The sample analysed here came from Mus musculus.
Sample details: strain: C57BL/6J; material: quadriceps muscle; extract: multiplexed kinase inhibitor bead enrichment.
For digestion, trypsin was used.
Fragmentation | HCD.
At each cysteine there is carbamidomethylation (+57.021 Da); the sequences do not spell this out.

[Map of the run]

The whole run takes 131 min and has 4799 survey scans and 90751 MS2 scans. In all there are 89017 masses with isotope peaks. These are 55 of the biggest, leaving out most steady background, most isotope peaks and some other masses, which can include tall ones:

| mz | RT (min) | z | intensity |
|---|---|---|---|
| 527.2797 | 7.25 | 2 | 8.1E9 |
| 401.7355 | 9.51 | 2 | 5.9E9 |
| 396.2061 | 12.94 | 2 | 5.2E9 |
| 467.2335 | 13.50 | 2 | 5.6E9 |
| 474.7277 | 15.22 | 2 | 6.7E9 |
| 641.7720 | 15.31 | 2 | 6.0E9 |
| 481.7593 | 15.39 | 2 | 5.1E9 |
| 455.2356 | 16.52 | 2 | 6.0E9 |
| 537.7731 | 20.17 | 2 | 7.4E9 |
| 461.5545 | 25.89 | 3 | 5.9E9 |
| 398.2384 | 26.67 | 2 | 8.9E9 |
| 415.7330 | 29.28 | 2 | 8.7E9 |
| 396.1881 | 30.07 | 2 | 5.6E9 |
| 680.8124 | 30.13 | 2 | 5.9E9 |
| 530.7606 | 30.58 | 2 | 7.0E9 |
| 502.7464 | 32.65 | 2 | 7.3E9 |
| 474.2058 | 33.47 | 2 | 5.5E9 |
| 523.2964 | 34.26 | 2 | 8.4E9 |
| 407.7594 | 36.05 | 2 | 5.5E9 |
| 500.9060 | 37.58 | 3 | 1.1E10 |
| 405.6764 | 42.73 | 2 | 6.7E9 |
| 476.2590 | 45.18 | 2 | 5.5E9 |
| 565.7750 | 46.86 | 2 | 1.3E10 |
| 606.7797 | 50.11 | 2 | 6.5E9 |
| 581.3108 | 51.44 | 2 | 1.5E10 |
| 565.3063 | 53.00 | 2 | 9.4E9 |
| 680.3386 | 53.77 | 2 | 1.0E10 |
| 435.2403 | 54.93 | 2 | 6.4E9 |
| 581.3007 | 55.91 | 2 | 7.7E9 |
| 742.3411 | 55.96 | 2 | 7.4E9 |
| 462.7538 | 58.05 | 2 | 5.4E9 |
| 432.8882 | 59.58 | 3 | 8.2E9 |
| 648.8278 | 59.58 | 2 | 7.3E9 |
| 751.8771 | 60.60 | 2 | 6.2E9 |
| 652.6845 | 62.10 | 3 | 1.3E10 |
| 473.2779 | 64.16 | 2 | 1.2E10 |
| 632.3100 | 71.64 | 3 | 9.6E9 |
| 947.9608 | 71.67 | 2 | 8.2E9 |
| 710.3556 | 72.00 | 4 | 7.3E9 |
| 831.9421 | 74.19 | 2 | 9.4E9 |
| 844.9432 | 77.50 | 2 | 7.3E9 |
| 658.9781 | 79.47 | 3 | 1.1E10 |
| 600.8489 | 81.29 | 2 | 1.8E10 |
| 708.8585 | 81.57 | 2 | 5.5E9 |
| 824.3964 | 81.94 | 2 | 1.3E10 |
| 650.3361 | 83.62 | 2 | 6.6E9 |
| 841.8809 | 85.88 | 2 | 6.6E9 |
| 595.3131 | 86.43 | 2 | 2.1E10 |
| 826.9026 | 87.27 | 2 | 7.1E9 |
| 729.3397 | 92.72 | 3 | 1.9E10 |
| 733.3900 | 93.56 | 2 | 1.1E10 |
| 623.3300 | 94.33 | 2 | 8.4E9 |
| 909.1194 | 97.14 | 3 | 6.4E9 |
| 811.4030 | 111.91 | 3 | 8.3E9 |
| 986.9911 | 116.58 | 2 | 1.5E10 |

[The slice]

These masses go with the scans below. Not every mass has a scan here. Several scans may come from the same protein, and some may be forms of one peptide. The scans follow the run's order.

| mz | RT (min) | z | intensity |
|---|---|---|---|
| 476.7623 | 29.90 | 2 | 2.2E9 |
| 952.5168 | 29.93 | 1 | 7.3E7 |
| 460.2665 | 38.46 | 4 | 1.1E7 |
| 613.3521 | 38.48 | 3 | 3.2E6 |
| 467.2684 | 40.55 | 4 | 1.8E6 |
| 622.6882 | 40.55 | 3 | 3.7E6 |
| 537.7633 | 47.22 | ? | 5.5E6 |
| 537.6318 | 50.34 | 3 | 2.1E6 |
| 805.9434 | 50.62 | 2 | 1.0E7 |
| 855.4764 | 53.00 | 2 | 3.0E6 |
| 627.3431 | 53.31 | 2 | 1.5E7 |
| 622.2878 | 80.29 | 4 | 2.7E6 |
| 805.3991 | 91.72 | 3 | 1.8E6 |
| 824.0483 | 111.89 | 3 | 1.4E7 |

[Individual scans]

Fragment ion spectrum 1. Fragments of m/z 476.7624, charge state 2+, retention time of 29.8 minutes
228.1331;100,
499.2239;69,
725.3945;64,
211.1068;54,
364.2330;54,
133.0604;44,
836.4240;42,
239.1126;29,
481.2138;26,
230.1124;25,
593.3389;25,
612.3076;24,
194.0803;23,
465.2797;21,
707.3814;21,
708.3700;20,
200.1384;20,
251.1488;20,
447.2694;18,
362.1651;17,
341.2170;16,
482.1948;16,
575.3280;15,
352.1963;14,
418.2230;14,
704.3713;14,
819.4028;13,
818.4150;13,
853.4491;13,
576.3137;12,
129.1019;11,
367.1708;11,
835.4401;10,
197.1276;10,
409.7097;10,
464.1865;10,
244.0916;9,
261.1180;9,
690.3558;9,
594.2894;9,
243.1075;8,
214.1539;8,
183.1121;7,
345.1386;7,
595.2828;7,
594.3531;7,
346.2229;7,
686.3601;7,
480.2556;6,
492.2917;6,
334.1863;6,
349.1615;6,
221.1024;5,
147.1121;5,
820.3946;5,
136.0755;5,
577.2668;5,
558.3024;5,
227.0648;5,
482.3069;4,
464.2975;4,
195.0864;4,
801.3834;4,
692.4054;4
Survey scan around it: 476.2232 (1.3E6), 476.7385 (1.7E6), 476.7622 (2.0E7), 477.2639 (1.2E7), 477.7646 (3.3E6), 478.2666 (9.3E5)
Sequence: VQLLHTQN [very high, 99%]
Peak assignments:
228.1331;100 = b2,
499.2239;69 = y4,
725.3945;64 = y6,
211.1068;54 = b2-17,
364.2330;54 = internal-LLH,
133.0604;44 = y1,
836.4240;42 = y7-17,
239.1126;29 = internal-HT,
481.2138;26 = y4-18,
230.1124;25 = internal-TQ,
593.3389;25 = ?,
612.3076;24 = y5,
194.0803;23 = ?,
465.2797;21 = internal-LLHT,
707.3814;21 = y6-18,
708.3700;20 = y6-17,
200.1384;20 = a2,
251.1488;20 = internal-LH,
447.2694;18 = ?,
362.1651;17 = y3,
341.2170;16 = b3,
482.1948;16 = y4-17,
575.3280;15 = ?,
352.1963;14 = internal-LHT,
418.2230;14 = y7-18(2+),
704.3713;14 = ?,
819.4028;13 = ?,
818.4150;13 = ?,
853.4491;13 = y7,
576.3137;12 = ?,
129.1019;11 = ?,
367.1708;11 = internal-HTQ,
835.4401;10 = y7-18,
197.1276;10 = ?,
409.7097;10 = ?,
464.1865;10 = ?,
244.0916;9 = y2-17,
261.1180;9 = y2,
690.3558;9 = ?,
594.2894;9 = ?,
243.1075;8 = y2-18,
214.1539;8 = ?,
183.1121;7 = ?,
345.1386;7 = y3-17,
595.2828;7 = y5-17,
594.3531;7 = ?,
346.2229;7 = ?,
686.3601;7 = ?,
480.2556;6 = internal-LHTQ,
492.2917;6 = internal-QLLH,
334.1863;6 = internal-LHT-18,
349.1615;6 = internal-HTQ-18,
221.1024;5 = internal-HT-18,
147.1121;5 = ?,
820.3946;5 = ?,
136.0755;5 = ?,
577.2668;5 = ?,
558.3024;5 = ?,
227.0648;5 = ?,
482.3069;4 = ?,
464.2975;4 = ?,
195.0864;4 = ?,
801.3834;4 = ?,
692.4054;4 = b6

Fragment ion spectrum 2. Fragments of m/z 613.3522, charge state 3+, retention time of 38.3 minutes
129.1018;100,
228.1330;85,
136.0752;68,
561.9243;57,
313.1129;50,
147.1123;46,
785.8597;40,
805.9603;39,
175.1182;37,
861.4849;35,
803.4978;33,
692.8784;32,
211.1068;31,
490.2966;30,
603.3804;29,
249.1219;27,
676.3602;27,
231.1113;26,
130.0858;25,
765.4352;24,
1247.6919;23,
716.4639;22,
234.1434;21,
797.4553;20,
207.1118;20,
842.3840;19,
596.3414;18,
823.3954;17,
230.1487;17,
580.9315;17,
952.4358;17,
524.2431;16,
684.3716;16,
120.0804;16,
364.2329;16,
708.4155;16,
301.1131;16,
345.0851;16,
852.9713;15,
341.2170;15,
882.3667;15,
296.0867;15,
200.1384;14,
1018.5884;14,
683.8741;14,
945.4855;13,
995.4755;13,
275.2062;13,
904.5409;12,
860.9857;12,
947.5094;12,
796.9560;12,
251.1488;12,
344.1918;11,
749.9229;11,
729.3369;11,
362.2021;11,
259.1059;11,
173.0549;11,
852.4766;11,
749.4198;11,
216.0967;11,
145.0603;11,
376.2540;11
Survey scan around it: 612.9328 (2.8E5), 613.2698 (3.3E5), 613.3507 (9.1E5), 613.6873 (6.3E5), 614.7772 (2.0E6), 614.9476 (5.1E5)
Relative to scan 1, this peptide measures about 885.52 Da heavier. Shared peaks include that scan's b2 and b3. Moved by the same mass: that scan's y1 to 1018.5884 (y9 here), y3 to 1247.6919 (y11 here).
Sequence: VQLLHTQNTSLINTKK [very high, 99%]
Peak assignments:
129.1018;100 = y1-18,
228.1330;85 = b2,
136.0752;68 = ?,
561.9243;57 = ?,
313.1129;50 = ?,
147.1123;46 = y1,
785.8597;40 = ?,
805.9603;39 = y14(2+),
175.1182;37 = ?,
861.4849;35 = y15-17(2+),
803.4978;33 = y7,
692.8784;32 = y12(2+),
211.1068;31 = b2-17,
490.2966;30 = y4,
603.3804;29 = y5,
249.1219;27 = ?,
676.3602;27 = ?,
231.1113;26 = ?,
130.0858;25 = y1-17,
765.4352;24 = ?,
1247.6919;23 = y11,
716.4639;22 = y6,
234.1434;21 = ?,
797.4553;20 = y14-17(2+),
207.1118;20 = ?,
842.3840;19 = ?,
596.3414;18 = ?,
823.3954;17 = ?,
230.1487;17 = internal-TK,
580.9315;17 = ?,
952.4358;17 = ?,
524.2431;16 = ?,
684.3716;16 = y12-17(2+),
120.0804;16 = ?,
364.2329;16 = internal-LLH,
708.4155;16 = ?,
301.1131;16 = ?,
345.0851;16 = ?,
852.9713;15 = ?,
341.2170;15 = b3,
882.3667;15 = ?,
296.0867;15 = ?,
200.1384;14 = a2,
1018.5884;14 = y9,
683.8741;14 = y12-18(2+),
945.4855;13 = ?,
995.4755;13 = ?,
275.2062;13 = y2,
904.5409;12 = y8,
860.9857;12 = y15-18(2+),
947.5094;12 = ?,
796.9560;12 = y14-18(2+),
251.1488;12 = internal-LH,
344.1918;11 = internal-NTK,
749.9229;11 = y13(2+) 13C,
729.3369;11 = ?,
362.2021;11 = ?,
259.1059;11 = ?,
173.0549;11 = ?,
852.4766;11 = ?,
749.4198;11 = y13(2+),
216.0967;11 = internal-NT,
145.0603;11 = ?,
376.2540;11 = y3

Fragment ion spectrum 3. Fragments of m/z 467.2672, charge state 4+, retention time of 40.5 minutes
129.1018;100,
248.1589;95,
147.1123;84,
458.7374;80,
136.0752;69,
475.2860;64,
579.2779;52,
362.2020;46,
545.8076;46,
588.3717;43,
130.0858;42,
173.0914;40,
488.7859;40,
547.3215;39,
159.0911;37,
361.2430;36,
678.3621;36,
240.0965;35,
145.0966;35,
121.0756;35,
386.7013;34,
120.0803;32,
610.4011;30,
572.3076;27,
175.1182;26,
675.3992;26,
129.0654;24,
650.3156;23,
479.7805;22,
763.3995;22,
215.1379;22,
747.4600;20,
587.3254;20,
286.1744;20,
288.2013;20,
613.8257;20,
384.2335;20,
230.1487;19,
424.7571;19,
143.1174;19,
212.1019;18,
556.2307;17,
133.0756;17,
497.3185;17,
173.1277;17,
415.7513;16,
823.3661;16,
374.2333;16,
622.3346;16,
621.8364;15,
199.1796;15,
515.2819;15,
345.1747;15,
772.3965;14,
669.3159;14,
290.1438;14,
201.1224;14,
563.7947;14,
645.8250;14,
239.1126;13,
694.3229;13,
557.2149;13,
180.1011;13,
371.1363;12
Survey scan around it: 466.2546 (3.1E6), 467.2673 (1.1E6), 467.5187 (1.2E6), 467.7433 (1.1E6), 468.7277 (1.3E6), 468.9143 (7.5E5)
Sequence: RVQLLHTQNTSLINTK [very high, 99%]
Peak assignments:
129.1018;100 = y1-18,
248.1589;95 = y2,
147.1123;84 = y1,
458.7374;80 = ?,
136.0752;69 = ?,
475.2860;64 = y4,
579.2779;52 = ?,
362.2020;46 = y3,
545.8076;46 = b9(2+),
588.3717;43 = y5,
130.0858;42 = y1-17,
173.0914;40 = y3-17(2+),
488.7859;40 = b8(2+),
547.3215;39 = ?,
159.0911;37 = ?,
361.2430;36 = ?,
678.3621;36 = ?,
240.0965;35 = ?,
145.0966;35 = ?,
121.0756;35 = ?,
386.7013;34 = ?,
120.0803;32 = b2-17(2+),
610.4011;30 = b5,
572.3076;27 = ?,
175.1182;26 = ?,
675.3992;26 = y6,
129.0654;24 = ?,
650.3156;23 = ?,
479.7805;22 = b8-18(2+),
763.3995;22 = ?,
215.1379;22 = ?,
747.4600;20 = b6,
587.3254;20 = b10-18(2+),
286.1744;20 = y5-17(2+),
288.2013;20 = ?,
613.8257;20 = ?,
384.2335;20 = b3,
230.1487;19 = y2-18,
424.7571;19 = b7(2+),
143.1174;19 = ?,
212.1019;18 = ?,
556.2307;17 = ?,
133.0756;17 = ?,
497.3185;17 = b4,
173.1277;17 = internal-SL-28,
415.7513;16 = b7-18(2+),
823.3661;16 = ?,
374.2333;16 = b6(2+),
622.3346;16 = ?,
621.8364;15 = ?,
199.1796;15 = ?,
515.2819;15 = ?,
345.1747;15 = y3-17,
772.3965;14 = ?,
669.3159;14 = ?,
290.1438;14 = ?,
201.1224;14 = internal-SL,
563.7947;14 = ?,
645.8250;14 = ?,
239.1126;13 = internal-HT,
694.3229;13 = ?,
557.2149;13 = ?,
180.1011;13 = ?,
371.1363;12 = ?

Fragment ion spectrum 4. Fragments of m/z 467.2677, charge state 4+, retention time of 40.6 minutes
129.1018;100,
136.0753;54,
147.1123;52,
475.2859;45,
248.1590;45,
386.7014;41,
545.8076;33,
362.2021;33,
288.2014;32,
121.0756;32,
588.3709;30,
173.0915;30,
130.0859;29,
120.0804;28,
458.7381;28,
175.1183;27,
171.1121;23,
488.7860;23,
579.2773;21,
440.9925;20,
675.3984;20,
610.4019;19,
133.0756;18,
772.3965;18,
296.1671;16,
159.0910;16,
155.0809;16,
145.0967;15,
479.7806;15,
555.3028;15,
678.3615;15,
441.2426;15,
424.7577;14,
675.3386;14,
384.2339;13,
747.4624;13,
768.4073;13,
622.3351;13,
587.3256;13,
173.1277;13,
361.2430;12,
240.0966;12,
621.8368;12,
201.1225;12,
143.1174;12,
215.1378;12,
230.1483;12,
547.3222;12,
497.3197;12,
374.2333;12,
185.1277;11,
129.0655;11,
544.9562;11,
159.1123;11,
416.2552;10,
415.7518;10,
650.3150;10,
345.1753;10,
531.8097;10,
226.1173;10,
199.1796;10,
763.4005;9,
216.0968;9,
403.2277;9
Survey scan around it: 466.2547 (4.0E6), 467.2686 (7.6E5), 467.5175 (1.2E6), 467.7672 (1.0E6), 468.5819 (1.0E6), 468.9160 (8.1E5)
The same precursor as scan 3 and at about the same time. The peaks in common include that scan's b8(2+), b9(2+), y1, y2, y3, y4, y5 and y6.
Sequence: RVQLLHTQNTSLINTK [very high, 99%]
Peak assignments:
129.1018;100 = y1-18,
136.0753;54 = ?,
147.1123;52 = y1,
475.2859;45 = y4,
248.1590;45 = y2,
386.7014;41 = ?,
545.8076;33 = b9(2+),
362.2021;33 = y3,
288.2014;32 = ?,
121.0756;32 = ?,
588.3709;30 = y5,
173.0915;30 = y3-17(2+),
130.0859;29 = y1-17,
120.0804;28 = b2-17(2+),
458.7381;28 = ?,
175.1183;27 = ?,
171.1121;23 = ?,
488.7860;23 = b8(2+),
579.2773;21 = ?,
440.9925;20 = ?,
675.3984;20 = y6,
610.4019;19 = b5,
133.0756;18 = ?,
772.3965;18 = ?,
296.1671;16 = ?,
159.0910;16 = ?,
155.0809;16 = ?,
145.0967;15 = ?,
479.7806;15 = b8-18(2+),
555.3028;15 = ?,
678.3615;15 = ?,
441.2426;15 = ?,
424.7577;14 = b7(2+),
675.3386;14 = ?,
384.2339;13 = b3,
747.4624;13 = b6,
768.4073;13 = ?,
622.3351;13 = ?,
587.3256;13 = b10-18(2+),
173.1277;13 = ?,
361.2430;12 = ?,
240.0966;12 = ?,
621.8368;12 = ?,
201.1225;12 = ?,
143.1174;12 = ?,
215.1378;12 = ?,
230.1483;12 = y2-18,
547.3222;12 = ?,
497.3197;12 = b4,
374.2333;12 = b6(2+),
185.1277;11 = ?,
129.0655;11 = ?,
544.9562;11 = ?,
159.1123;11 = ?,
416.2552;10 = b7-18(2+) 13C,
415.7518;10 = b7-18(2+),
650.3150;10 = ?,
345.1753;10 = y3-17,
531.8097;10 = ?,
226.1173;10 = ?,
199.1796;10 = ?,
763.4005;9 = ?,
216.0968;9 = ?,
403.2277;9 = ?

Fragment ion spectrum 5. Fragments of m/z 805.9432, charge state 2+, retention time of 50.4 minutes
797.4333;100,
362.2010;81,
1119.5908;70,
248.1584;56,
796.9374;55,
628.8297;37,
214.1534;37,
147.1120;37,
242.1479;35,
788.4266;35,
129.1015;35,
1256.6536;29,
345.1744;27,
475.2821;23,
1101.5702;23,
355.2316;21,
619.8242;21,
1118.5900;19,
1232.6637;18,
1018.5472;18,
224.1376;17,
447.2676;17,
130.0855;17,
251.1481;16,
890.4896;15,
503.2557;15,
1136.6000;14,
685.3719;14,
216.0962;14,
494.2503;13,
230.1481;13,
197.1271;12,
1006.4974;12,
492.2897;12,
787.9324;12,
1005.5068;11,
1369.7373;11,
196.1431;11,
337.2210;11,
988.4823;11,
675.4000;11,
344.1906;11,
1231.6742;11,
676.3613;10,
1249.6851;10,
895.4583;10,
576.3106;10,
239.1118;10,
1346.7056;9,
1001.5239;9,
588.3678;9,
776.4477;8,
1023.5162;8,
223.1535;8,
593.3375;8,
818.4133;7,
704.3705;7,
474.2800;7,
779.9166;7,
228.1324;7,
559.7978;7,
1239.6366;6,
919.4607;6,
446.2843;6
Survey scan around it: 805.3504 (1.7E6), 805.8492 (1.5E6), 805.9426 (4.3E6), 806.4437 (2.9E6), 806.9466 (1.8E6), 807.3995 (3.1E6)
Relative to scan 3, the neutral mass is about 255.17 Da lighter. Recurring here: that scan's y1, y2, y3, y4, y5 and y6. Moved by the same mass: scan 3's b4 to 242.1479 (b2 here), b5 to 355.2316 (b3 here), b6 to 492.2897 (b4 here).
Sequence: QLLHTQNTSLINTK [very high, 99%]
Peak assignments:
797.4333;100 = p-17(2+),
362.2010;81 = y3,
1119.5908;70 = y10,
248.1584;56 = y2,
796.9374;55 = p-18(2+),
628.8297;37 = y11(2+),
214.1534;37 = a2,
147.1120;37 = y1,
242.1479;35 = b2,
788.4266;35 = ?,
129.1015;35 = y1-18,
1256.6536;29 = y11,
345.1744;27 = y3-17,
475.2821;23 = y4,
1101.5702;23 = ?,
355.2316;21 = b3,
619.8242;21 = y11-18(2+),
1118.5900;19 = b10-18,
1232.6637;18 = b11-17,
1018.5472;18 = y9,
224.1376;17 = b2-18,
447.2676;17 = ?,
130.0855;17 = y1-17,
251.1481;16 = internal-LH,
890.4896;15 = y8,
503.2557;15 = b9-18(2+),
1136.6000;14 = b10,
685.3719;14 = y12(2+),
216.0962;14 = internal-NT,
494.2503;13 = ?,
230.1481;13 = y2-18,
197.1271;12 = ?,
1006.4974;12 = b9-17,
492.2897;12 = b4,
787.9324;12 = ?,
1005.5068;11 = b9-18,
1369.7373;11 = y12,
196.1431;11 = ?,
337.2210;11 = b3-18,
988.4823;11 = ?,
675.4000;11 = y6,
344.1906;11 = y3-18,
1231.6742;11 = b11-18,
676.3613;10 = y12-18(2+),
1249.6851;10 = b11,
895.4583;10 = ?,
576.3106;10 = b5-17,
239.1118;10 = internal-HT,
1346.7056;9 = b12-17,
1001.5239;9 = y9-17,
588.3678;9 = y5,
776.4477;8 = y7,
1023.5162;8 = b9,
223.1535;8 = internal-LH-28,
593.3375;8 = b5,
818.4133;7 = b7-17,
704.3705;7 = b6-17,
474.2800;7 = b4-18,
779.9166;7 = ?,
228.1324;7 = internal-IN,
559.7978;7 = b10-18(2+),
1239.6366;6 = y11-17,
919.4607;6 = b8-17,
446.2843;6 = ?

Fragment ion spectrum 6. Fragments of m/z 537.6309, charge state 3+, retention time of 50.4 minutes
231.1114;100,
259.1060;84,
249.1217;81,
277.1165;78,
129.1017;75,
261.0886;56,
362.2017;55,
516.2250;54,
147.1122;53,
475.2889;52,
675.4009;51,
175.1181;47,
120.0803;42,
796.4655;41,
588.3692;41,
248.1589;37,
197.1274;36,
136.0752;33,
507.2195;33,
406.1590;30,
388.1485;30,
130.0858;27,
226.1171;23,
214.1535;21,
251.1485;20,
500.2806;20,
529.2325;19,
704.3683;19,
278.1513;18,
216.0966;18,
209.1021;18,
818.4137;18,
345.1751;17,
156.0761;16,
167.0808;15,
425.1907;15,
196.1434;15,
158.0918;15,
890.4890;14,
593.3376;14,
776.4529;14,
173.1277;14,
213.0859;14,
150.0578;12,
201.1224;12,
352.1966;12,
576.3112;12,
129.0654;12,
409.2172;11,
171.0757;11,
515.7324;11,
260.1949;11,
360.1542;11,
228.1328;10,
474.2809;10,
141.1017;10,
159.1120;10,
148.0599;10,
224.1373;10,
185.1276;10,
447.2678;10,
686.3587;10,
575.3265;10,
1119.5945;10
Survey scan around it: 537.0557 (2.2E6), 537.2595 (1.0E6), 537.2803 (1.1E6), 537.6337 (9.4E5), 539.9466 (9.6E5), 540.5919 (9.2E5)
The same neutral mass as scan 5, at another charge and at about the same time. The peaks in common include scan 5's y2, y3, y4, y5, y6, y7, y8 and y10.
Sequence: QLLHTQNTSLINTK [very high, 99%]
Peak assignments:
231.1114;100 = ?,
259.1060;84 = ?,
249.1217;81 = ?,
277.1165;78 = ?,
129.1017;75 = y1-18,
261.0886;56 = ?,
362.2017;55 = y3,
516.2250;54 = ?,
147.1122;53 = y1,
475.2889;52 = y4,
675.4009;51 = y6,
175.1181;47 = ?,
120.0803;42 = ?,
796.4655;41 = ?,
588.3692;41 = y5,
248.1589;37 = y2,
197.1274;36 = ?,
136.0752;33 = ?,
507.2195;33 = ?,
406.1590;30 = ?,
388.1485;30 = ?,
130.0858;27 = y1-17,
226.1171;23 = ?,
214.1535;21 = a2,
251.1485;20 = ?,
500.2806;20 = ?,
529.2325;19 = ?,
704.3683;19 = b6-17,
278.1513;18 = ?,
216.0966;18 = ?,
209.1021;18 = ?,
818.4137;18 = b7-17,
345.1751;17 = y3-17,
156.0761;16 = ?,
167.0808;15 = ?,
425.1907;15 = ?,
196.1434;15 = ?,
158.0918;15 = ?,
890.4890;14 = y8,
593.3376;14 = b5,
776.4529;14 = y7,
173.1277;14 = ?,
213.0859;14 = ?,
150.0578;12 = ?,
201.1224;12 = ?,
352.1966;12 = b6-18(2+),
576.3112;12 = b5-17,
129.0654;12 = ?,
409.2172;11 = b7-18(2+),
171.0757;11 = ?,
515.7324;11 = ?,
260.1949;11 = ?,
360.1542;11 = ?,
228.1328;10 = ?,
474.2809;10 = b4-18,
141.1017;10 = ?,
159.1120;10 = ?,
148.0599;10 = ?,
224.1373;10 = b2-18,
185.1276;10 = ?,
447.2678;10 = ?,
686.3587;10 = ?,
575.3265;10 = b5-18,
1119.5945;10 = y10

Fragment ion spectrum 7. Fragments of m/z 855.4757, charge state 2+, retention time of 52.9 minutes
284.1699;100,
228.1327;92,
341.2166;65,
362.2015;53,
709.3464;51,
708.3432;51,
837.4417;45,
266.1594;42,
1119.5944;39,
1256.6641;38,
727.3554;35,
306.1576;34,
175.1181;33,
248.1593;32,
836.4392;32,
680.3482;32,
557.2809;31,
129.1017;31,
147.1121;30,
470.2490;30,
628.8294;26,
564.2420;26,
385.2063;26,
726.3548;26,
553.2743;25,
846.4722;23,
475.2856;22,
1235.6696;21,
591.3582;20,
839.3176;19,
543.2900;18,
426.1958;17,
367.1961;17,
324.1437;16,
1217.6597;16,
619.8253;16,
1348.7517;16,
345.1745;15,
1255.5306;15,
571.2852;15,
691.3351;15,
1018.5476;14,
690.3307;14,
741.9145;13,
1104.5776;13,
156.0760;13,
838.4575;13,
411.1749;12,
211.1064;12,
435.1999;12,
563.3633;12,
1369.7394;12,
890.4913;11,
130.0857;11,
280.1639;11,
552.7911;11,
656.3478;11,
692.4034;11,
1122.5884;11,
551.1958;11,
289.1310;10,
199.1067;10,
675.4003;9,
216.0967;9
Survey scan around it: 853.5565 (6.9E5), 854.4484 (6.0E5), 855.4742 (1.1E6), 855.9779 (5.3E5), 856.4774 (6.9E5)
Compared with scan 5, this peptide measures about 99.06 Da heavier. Recurring here: scan 5's y4, y6, y8, y9, y10, y11, y11(2+) and y12. Moved by the same mass: scan 5's b2 to 341.2166 (b3 here), b4 to 591.3582 (b5 here), b5 to 692.4034 (b6 here), b9 to 1122.5884 (b10 here), b10 to 1235.6696 (b11 here).
Sequence: VQLLHTQNTSLINTK [very high, 99%]
Peak assignments:
284.1699;100 = ?,
228.1327;92 = b2,
341.2166;65 = b3,
362.2015;53 = y3,
709.3464;51 = ?,
708.3432;51 = ?,
837.4417;45 = ?,
266.1594;42 = ?,
1119.5944;39 = y10,
1256.6641;38 = y11,
727.3554;35 = ?,
306.1576;34 = ?,
175.1181;33 = ?,
248.1593;32 = y2,
836.4392;32 = ?,
680.3482;32 = ?,
557.2809;31 = ?,
129.1017;31 = y1-18,
147.1121;30 = y1,
470.2490;30 = ?,
628.8294;26 = y11(2+),
564.2420;26 = ?,
385.2063;26 = ?,
726.3548;26 = ?,
553.2743;25 = ?,
846.4722;23 = p-18(2+),
475.2856;22 = y4,
1235.6696;21 = b11,
591.3582;20 = b5,
839.3176;19 = ?,
543.2900;18 = ?,
426.1958;17 = ?,
367.1961;17 = ?,
324.1437;16 = ?,
1217.6597;16 = b11-18,
619.8253;16 = y11-18(2+),
1348.7517;16 = b12,
345.1745;15 = y3-17,
1255.5306;15 = ?,
571.2852;15 = ?,
691.3351;15 = ?,
1018.5476;14 = y9,
690.3307;14 = ?,
741.9145;13 = y13(2+),
1104.5776;13 = b10-18,
156.0760;13 = ?,
838.4575;13 = ?,
411.1749;12 = ?,
211.1064;12 = b2-17,
435.1999;12 = ?,
563.3633;12 = a5,
1369.7394;12 = y12,
890.4913;11 = y8,
130.0857;11 = y1-17,
280.1639;11 = ?,
552.7911;11 = b10-18(2+),
656.3478;11 = ?,
692.4034;11 = b6,
1122.5884;11 = b10,
551.1958;11 = ?,
289.1310;10 = ?,
199.1067;10 = ?,
675.4003;9 = y6,
216.0967;9 = internal-NT

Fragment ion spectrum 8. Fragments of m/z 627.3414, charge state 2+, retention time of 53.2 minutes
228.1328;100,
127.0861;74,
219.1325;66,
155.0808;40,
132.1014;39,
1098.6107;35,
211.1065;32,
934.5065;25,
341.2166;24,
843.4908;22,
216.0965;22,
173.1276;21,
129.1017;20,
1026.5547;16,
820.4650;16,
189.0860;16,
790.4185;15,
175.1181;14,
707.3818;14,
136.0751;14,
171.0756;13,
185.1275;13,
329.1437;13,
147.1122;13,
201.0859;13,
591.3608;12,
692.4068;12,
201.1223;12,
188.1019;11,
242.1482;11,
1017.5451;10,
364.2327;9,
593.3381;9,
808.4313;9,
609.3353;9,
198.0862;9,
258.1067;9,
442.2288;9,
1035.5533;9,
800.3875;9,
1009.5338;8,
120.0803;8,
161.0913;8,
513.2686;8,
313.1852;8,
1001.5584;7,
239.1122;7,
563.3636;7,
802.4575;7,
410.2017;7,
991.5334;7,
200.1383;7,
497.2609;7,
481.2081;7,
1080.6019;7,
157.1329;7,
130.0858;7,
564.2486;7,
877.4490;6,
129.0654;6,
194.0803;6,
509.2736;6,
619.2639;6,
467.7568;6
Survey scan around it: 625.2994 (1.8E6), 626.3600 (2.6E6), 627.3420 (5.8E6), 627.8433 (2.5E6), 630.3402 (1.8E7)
Relative to scan 1, the neutral mass is about 301.16 Da heavier. Shared peaks include scan 1's b2, b3 and b6. Moved by the same mass: scan 1's y4 to 800.3875 (y7 here), y6 to 1026.5547 (y9 here).
Sequence: VQLLHTQNTSL [very high, 99%]
Peak assignments:
228.1328;100 = b2,
127.0861;74 = ?,
219.1325;66 = y2,
155.0808;40 = ?,
132.1014;39 = y1,
1098.6107;35 = ?,
211.1065;32 = b2-17,
934.5065;25 = b8,
341.2166;24 = b3,
843.4908;22 = ?,
216.0965;22 = internal-NT,
173.1276;21 = ?,
129.1017;20 = ?,
1026.5547;16 = y9,
820.4650;16 = b7,
189.0860;16 = internal-TS,
790.4185;15 = ?,
175.1181;14 = ?,
707.3818;14 = ?,
136.0751;14 = ?,
171.0756;13 = internal-TS-18,
185.1275;13 = ?,
329.1437;13 = ?,
147.1122;13 = ?,
201.0859;13 = ?,
591.3608;12 = b5,
692.4068;12 = b6,
201.1223;12 = y2-18,
188.1019;11 = internal-NT-28,
242.1482;11 = internal-QL,
1017.5451;10 = b9-18,
364.2327;9 = internal-LLH,
593.3381;9 = ?,
808.4313;9 = ?,
609.3353;9 = ?,
198.0862;9 = internal-NT-18,
258.1067;9 = ?,
442.2288;9 = ?,
1035.5533;9 = b9,
800.3875;9 = y7,
1009.5338;8 = y9-17,
120.0803;8 = ?,
161.0913;8 = internal-TS-28,
513.2686;8 = ?,
313.1852;8 = ?,
1001.5584;7 = ?,
239.1122;7 = internal-HT,
563.3636;7 = a5,
802.4575;7 = b7-18,
410.2017;7 = ?,
991.5334;7 = ?,
200.1383;7 = a2,
497.2609;7 = ?,
481.2081;7 = ?,
1080.6019;7 = ?,
157.1329;7 = ?,
130.0858;7 = ?,
564.2486;7 = ?,
877.4490;6 = ?,
129.0654;6 = ?,
194.0803;6 = ?,
509.2736;6 = b9-18(2+),
619.2639;6 = ?,
467.7568;6 = b8(2+)

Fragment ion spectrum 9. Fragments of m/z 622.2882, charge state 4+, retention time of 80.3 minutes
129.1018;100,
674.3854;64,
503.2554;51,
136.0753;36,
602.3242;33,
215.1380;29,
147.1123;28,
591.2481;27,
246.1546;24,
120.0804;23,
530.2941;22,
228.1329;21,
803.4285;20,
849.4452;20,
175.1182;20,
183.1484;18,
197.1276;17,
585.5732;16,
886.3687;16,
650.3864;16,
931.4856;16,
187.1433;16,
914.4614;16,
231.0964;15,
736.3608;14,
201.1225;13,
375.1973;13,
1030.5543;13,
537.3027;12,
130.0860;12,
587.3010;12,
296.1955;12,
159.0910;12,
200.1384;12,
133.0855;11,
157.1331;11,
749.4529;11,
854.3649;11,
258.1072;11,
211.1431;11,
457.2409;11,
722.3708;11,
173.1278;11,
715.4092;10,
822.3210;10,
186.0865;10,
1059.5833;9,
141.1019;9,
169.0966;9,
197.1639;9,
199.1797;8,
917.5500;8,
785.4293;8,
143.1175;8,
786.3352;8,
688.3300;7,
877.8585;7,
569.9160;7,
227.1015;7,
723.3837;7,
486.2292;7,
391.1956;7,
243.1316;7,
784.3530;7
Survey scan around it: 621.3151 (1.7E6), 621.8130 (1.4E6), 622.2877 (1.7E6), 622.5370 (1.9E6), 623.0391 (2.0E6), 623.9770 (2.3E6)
Sequence: KLETDISQIQGEM(+15.99)EDIVQEAR with a calcium ion in place of two protons (+37.947 Da) (unlocalised) [low, 40%]
Peak assignments:
129.1018;100 = ?,
674.3854;64 = ?,
503.2554;51 = y4,
136.0753;36 = ?,
602.3242;33 = y5,
215.1380;29 = ?,
147.1123;28 = ?,
591.2481;27 = ?,
246.1546;24 = y2,
120.0804;23 = ?,
530.2941;22 = ?,
228.1329;21 = ?,
803.4285;20 = ?,
849.4452;20 = ?,
175.1182;20 = y1,
183.1484;18 = ?,
197.1276;17 = ?,
585.5732;16 = ?,
886.3687;16 = b15(2+),
650.3864;16 = ?,
931.4856;16 = ?,
187.1433;16 = ?,
914.4614;16 = ?,
231.0964;15 = ?,
736.3608;14 = b13-18(2+),
201.1225;13 = ?,
375.1973;13 = y3,
1030.5543;13 = ?,
537.3027;12 = ?,
130.0860;12 = ?,
587.3010;12 = b5,
296.1955;12 = ?,
159.0910;12 = ?,
200.1384;12 = ?,
133.0855;11 = ?,
157.1331;11 = ?,
749.4529;11 = ?,
854.3649;11 = ?,
258.1072;11 = ?,
211.1431;11 = ?,
457.2409;11 = internal-SQIQ,
722.3708;11 = ?,
173.1278;11 = ?,
715.4092;10 = y6,
822.3210;10 = ?,
186.0865;10 = ?,
1059.5833;9 = ?,
141.1019;9 = ?,
169.0966;9 = ?,
197.1639;9 = ?,
199.1797;8 = ?,
917.5500;8 = ?,
785.4293;8 = ?,
143.1175;8 = ?,
786.3352;8 = y13(2+),
688.3300;7 = ?,
877.8585;7 = b15-17(2+),
569.9160;7 = ?,
227.1015;7 = ?,
723.3837;7 = ?,
486.2292;7 = y4-17,
391.1956;7 = ?,
243.1316;7 = ?,
784.3530;7 = ?

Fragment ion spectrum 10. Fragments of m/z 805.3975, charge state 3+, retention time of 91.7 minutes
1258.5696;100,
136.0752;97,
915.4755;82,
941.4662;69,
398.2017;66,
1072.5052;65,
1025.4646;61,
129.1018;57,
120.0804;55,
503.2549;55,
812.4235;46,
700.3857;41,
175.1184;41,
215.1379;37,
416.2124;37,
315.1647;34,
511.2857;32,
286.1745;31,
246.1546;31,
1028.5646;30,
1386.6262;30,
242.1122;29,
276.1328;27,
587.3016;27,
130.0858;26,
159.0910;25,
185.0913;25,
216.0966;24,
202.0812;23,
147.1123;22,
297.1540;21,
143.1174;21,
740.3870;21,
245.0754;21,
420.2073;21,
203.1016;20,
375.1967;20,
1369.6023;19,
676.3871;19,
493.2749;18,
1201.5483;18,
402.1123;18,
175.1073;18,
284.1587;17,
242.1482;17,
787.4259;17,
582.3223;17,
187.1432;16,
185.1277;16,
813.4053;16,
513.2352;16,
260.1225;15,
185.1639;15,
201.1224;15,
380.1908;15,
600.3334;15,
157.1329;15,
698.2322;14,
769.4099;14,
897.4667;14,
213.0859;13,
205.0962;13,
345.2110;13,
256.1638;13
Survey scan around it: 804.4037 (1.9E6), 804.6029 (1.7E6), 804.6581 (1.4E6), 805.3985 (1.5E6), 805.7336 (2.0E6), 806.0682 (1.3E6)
Sequence: KLETDISQIQGEMED(-18.01)IVQEAR [high, 85%]
Peak assignments:
1258.5696;100 = y11,
136.0752;97 = ?,
915.4755;82 = b8,
941.4662;69 = y8,
398.2017;66 = y7-17(2+),
1072.5052;65 = y9,
1025.4646;61 = ?,
129.1018;57 = ?,
120.0804;55 = ?,
503.2549;55 = y4,
812.4235;46 = y7,
700.3857;41 = b6,
175.1184;41 = y1,
215.1379;37 = ?,
416.2124;37 = ?,
315.1647;34 = ?,
511.2857;32 = ?,
286.1745;31 = ?,
246.1546;31 = y2,
1028.5646;30 = b9,
1386.6262;30 = y12,
242.1122;29 = ?,
276.1328;27 = ?,
587.3016;27 = b5,
130.0858;26 = ?,
159.0910;25 = ?,
185.0913;25 = ?,
216.0966;24 = internal-SQ,
202.0812;23 = ?,
147.1123;22 = ?,
297.1540;21 = ?,
143.1174;21 = ?,
740.3870;21 = ?,
245.0754;21 = ?,
420.2073;21 = ?,
203.1016;20 = ?,
375.1967;20 = y3,
1369.6023;19 = y12-17,
676.3871;19 = ?,
493.2749;18 = ?,
1201.5483;18 = y10,
402.1123;18 = ?,
175.1073;18 = ?,
284.1587;17 = ?,
242.1482;17 = internal-QI,
787.4259;17 = ?,
582.3223;17 = ?,
187.1432;16 = ?,
185.1277;16 = ?,
813.4053;16 = ?,
513.2352;16 = ?,
260.1225;15 = ?,
185.1639;15 = ?,
201.1224;15 = internal-IS,
380.1908;15 = ?,
600.3334;15 = ?,
157.1329;15 = ?,
698.2322;14 = ?,
769.4099;14 = b7-18,
897.4667;14 = b8-18,
213.0859;13 = ?,
205.0962;13 = ?,
345.2110;13 = ?,
256.1638;13 = ?

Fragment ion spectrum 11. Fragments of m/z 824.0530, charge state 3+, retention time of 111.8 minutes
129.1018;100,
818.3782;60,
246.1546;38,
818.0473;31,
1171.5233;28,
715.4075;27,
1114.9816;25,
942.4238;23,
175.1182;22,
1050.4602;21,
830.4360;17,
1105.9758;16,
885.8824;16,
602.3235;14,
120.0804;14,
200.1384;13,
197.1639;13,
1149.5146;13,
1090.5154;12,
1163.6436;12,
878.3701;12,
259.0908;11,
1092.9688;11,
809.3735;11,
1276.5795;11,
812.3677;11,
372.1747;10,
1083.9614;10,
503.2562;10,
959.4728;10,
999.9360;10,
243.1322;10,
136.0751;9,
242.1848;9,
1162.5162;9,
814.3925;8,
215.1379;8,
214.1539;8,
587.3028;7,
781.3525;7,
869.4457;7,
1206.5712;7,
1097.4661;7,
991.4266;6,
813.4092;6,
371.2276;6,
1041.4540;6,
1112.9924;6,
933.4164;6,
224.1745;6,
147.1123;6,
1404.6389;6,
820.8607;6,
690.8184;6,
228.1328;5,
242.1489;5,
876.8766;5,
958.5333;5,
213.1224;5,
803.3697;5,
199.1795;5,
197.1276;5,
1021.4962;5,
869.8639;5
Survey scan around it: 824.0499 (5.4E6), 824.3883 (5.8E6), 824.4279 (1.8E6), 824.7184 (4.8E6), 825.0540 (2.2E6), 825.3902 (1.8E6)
Sequence: not identified

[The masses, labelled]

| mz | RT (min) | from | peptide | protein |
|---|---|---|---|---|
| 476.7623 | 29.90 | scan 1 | VQLLHTQN | Myh4 (or a close relative) |
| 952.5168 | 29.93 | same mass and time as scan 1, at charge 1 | VQLLHTQN | Myh4 (or a close relative) |
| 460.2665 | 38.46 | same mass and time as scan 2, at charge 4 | VQLLHTQNTSLINTKK | Myh4 (or a close relative) |
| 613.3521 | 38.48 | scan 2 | VQLLHTQNTSLINTKK | Myh4 (or a close relative) |
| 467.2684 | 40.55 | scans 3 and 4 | RVQLLHTQNTSLINTK | Myh4 (or a close relative) |
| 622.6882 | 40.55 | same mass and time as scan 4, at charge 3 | RVQLLHTQNTSLINTK | Myh4 (or a close relative) |
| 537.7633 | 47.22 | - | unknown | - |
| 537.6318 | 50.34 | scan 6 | QLLHTQNTSLINTK | Myh4 (or a close relative) |
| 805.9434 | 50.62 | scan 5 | QLLHTQNTSLINTK | Myh4 (or a close relative) |
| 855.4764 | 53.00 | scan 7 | VQLLHTQNTSLINTK | Myh4 (or a close relative) |
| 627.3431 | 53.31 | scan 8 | VQLLHTQNTSL | Myh4 (or a close relative) |
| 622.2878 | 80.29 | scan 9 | KLETDISQIQGEM(+15.99)EDIVQEAR with a calcium ion in place of two protons (+37.947 Da) (unlocalised) (only a guess) | Myh4 (or a close relative), if the peptide is right |
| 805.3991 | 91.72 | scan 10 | KLETDISQIQGEMED(-18.01)IVQEAR | Myh4 (or a close relative) |
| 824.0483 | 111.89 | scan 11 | unknown | - |

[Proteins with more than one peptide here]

- Scans 1, 2, 3, 4, 5, 6, 7, 8 and 10: 7 peptides of Myosin-4 (Myh4, Q5SX39). These scans cover residues 1716-1753 of its 1939 residues. Each could also come from a close relative. Scan 9 may belong here too.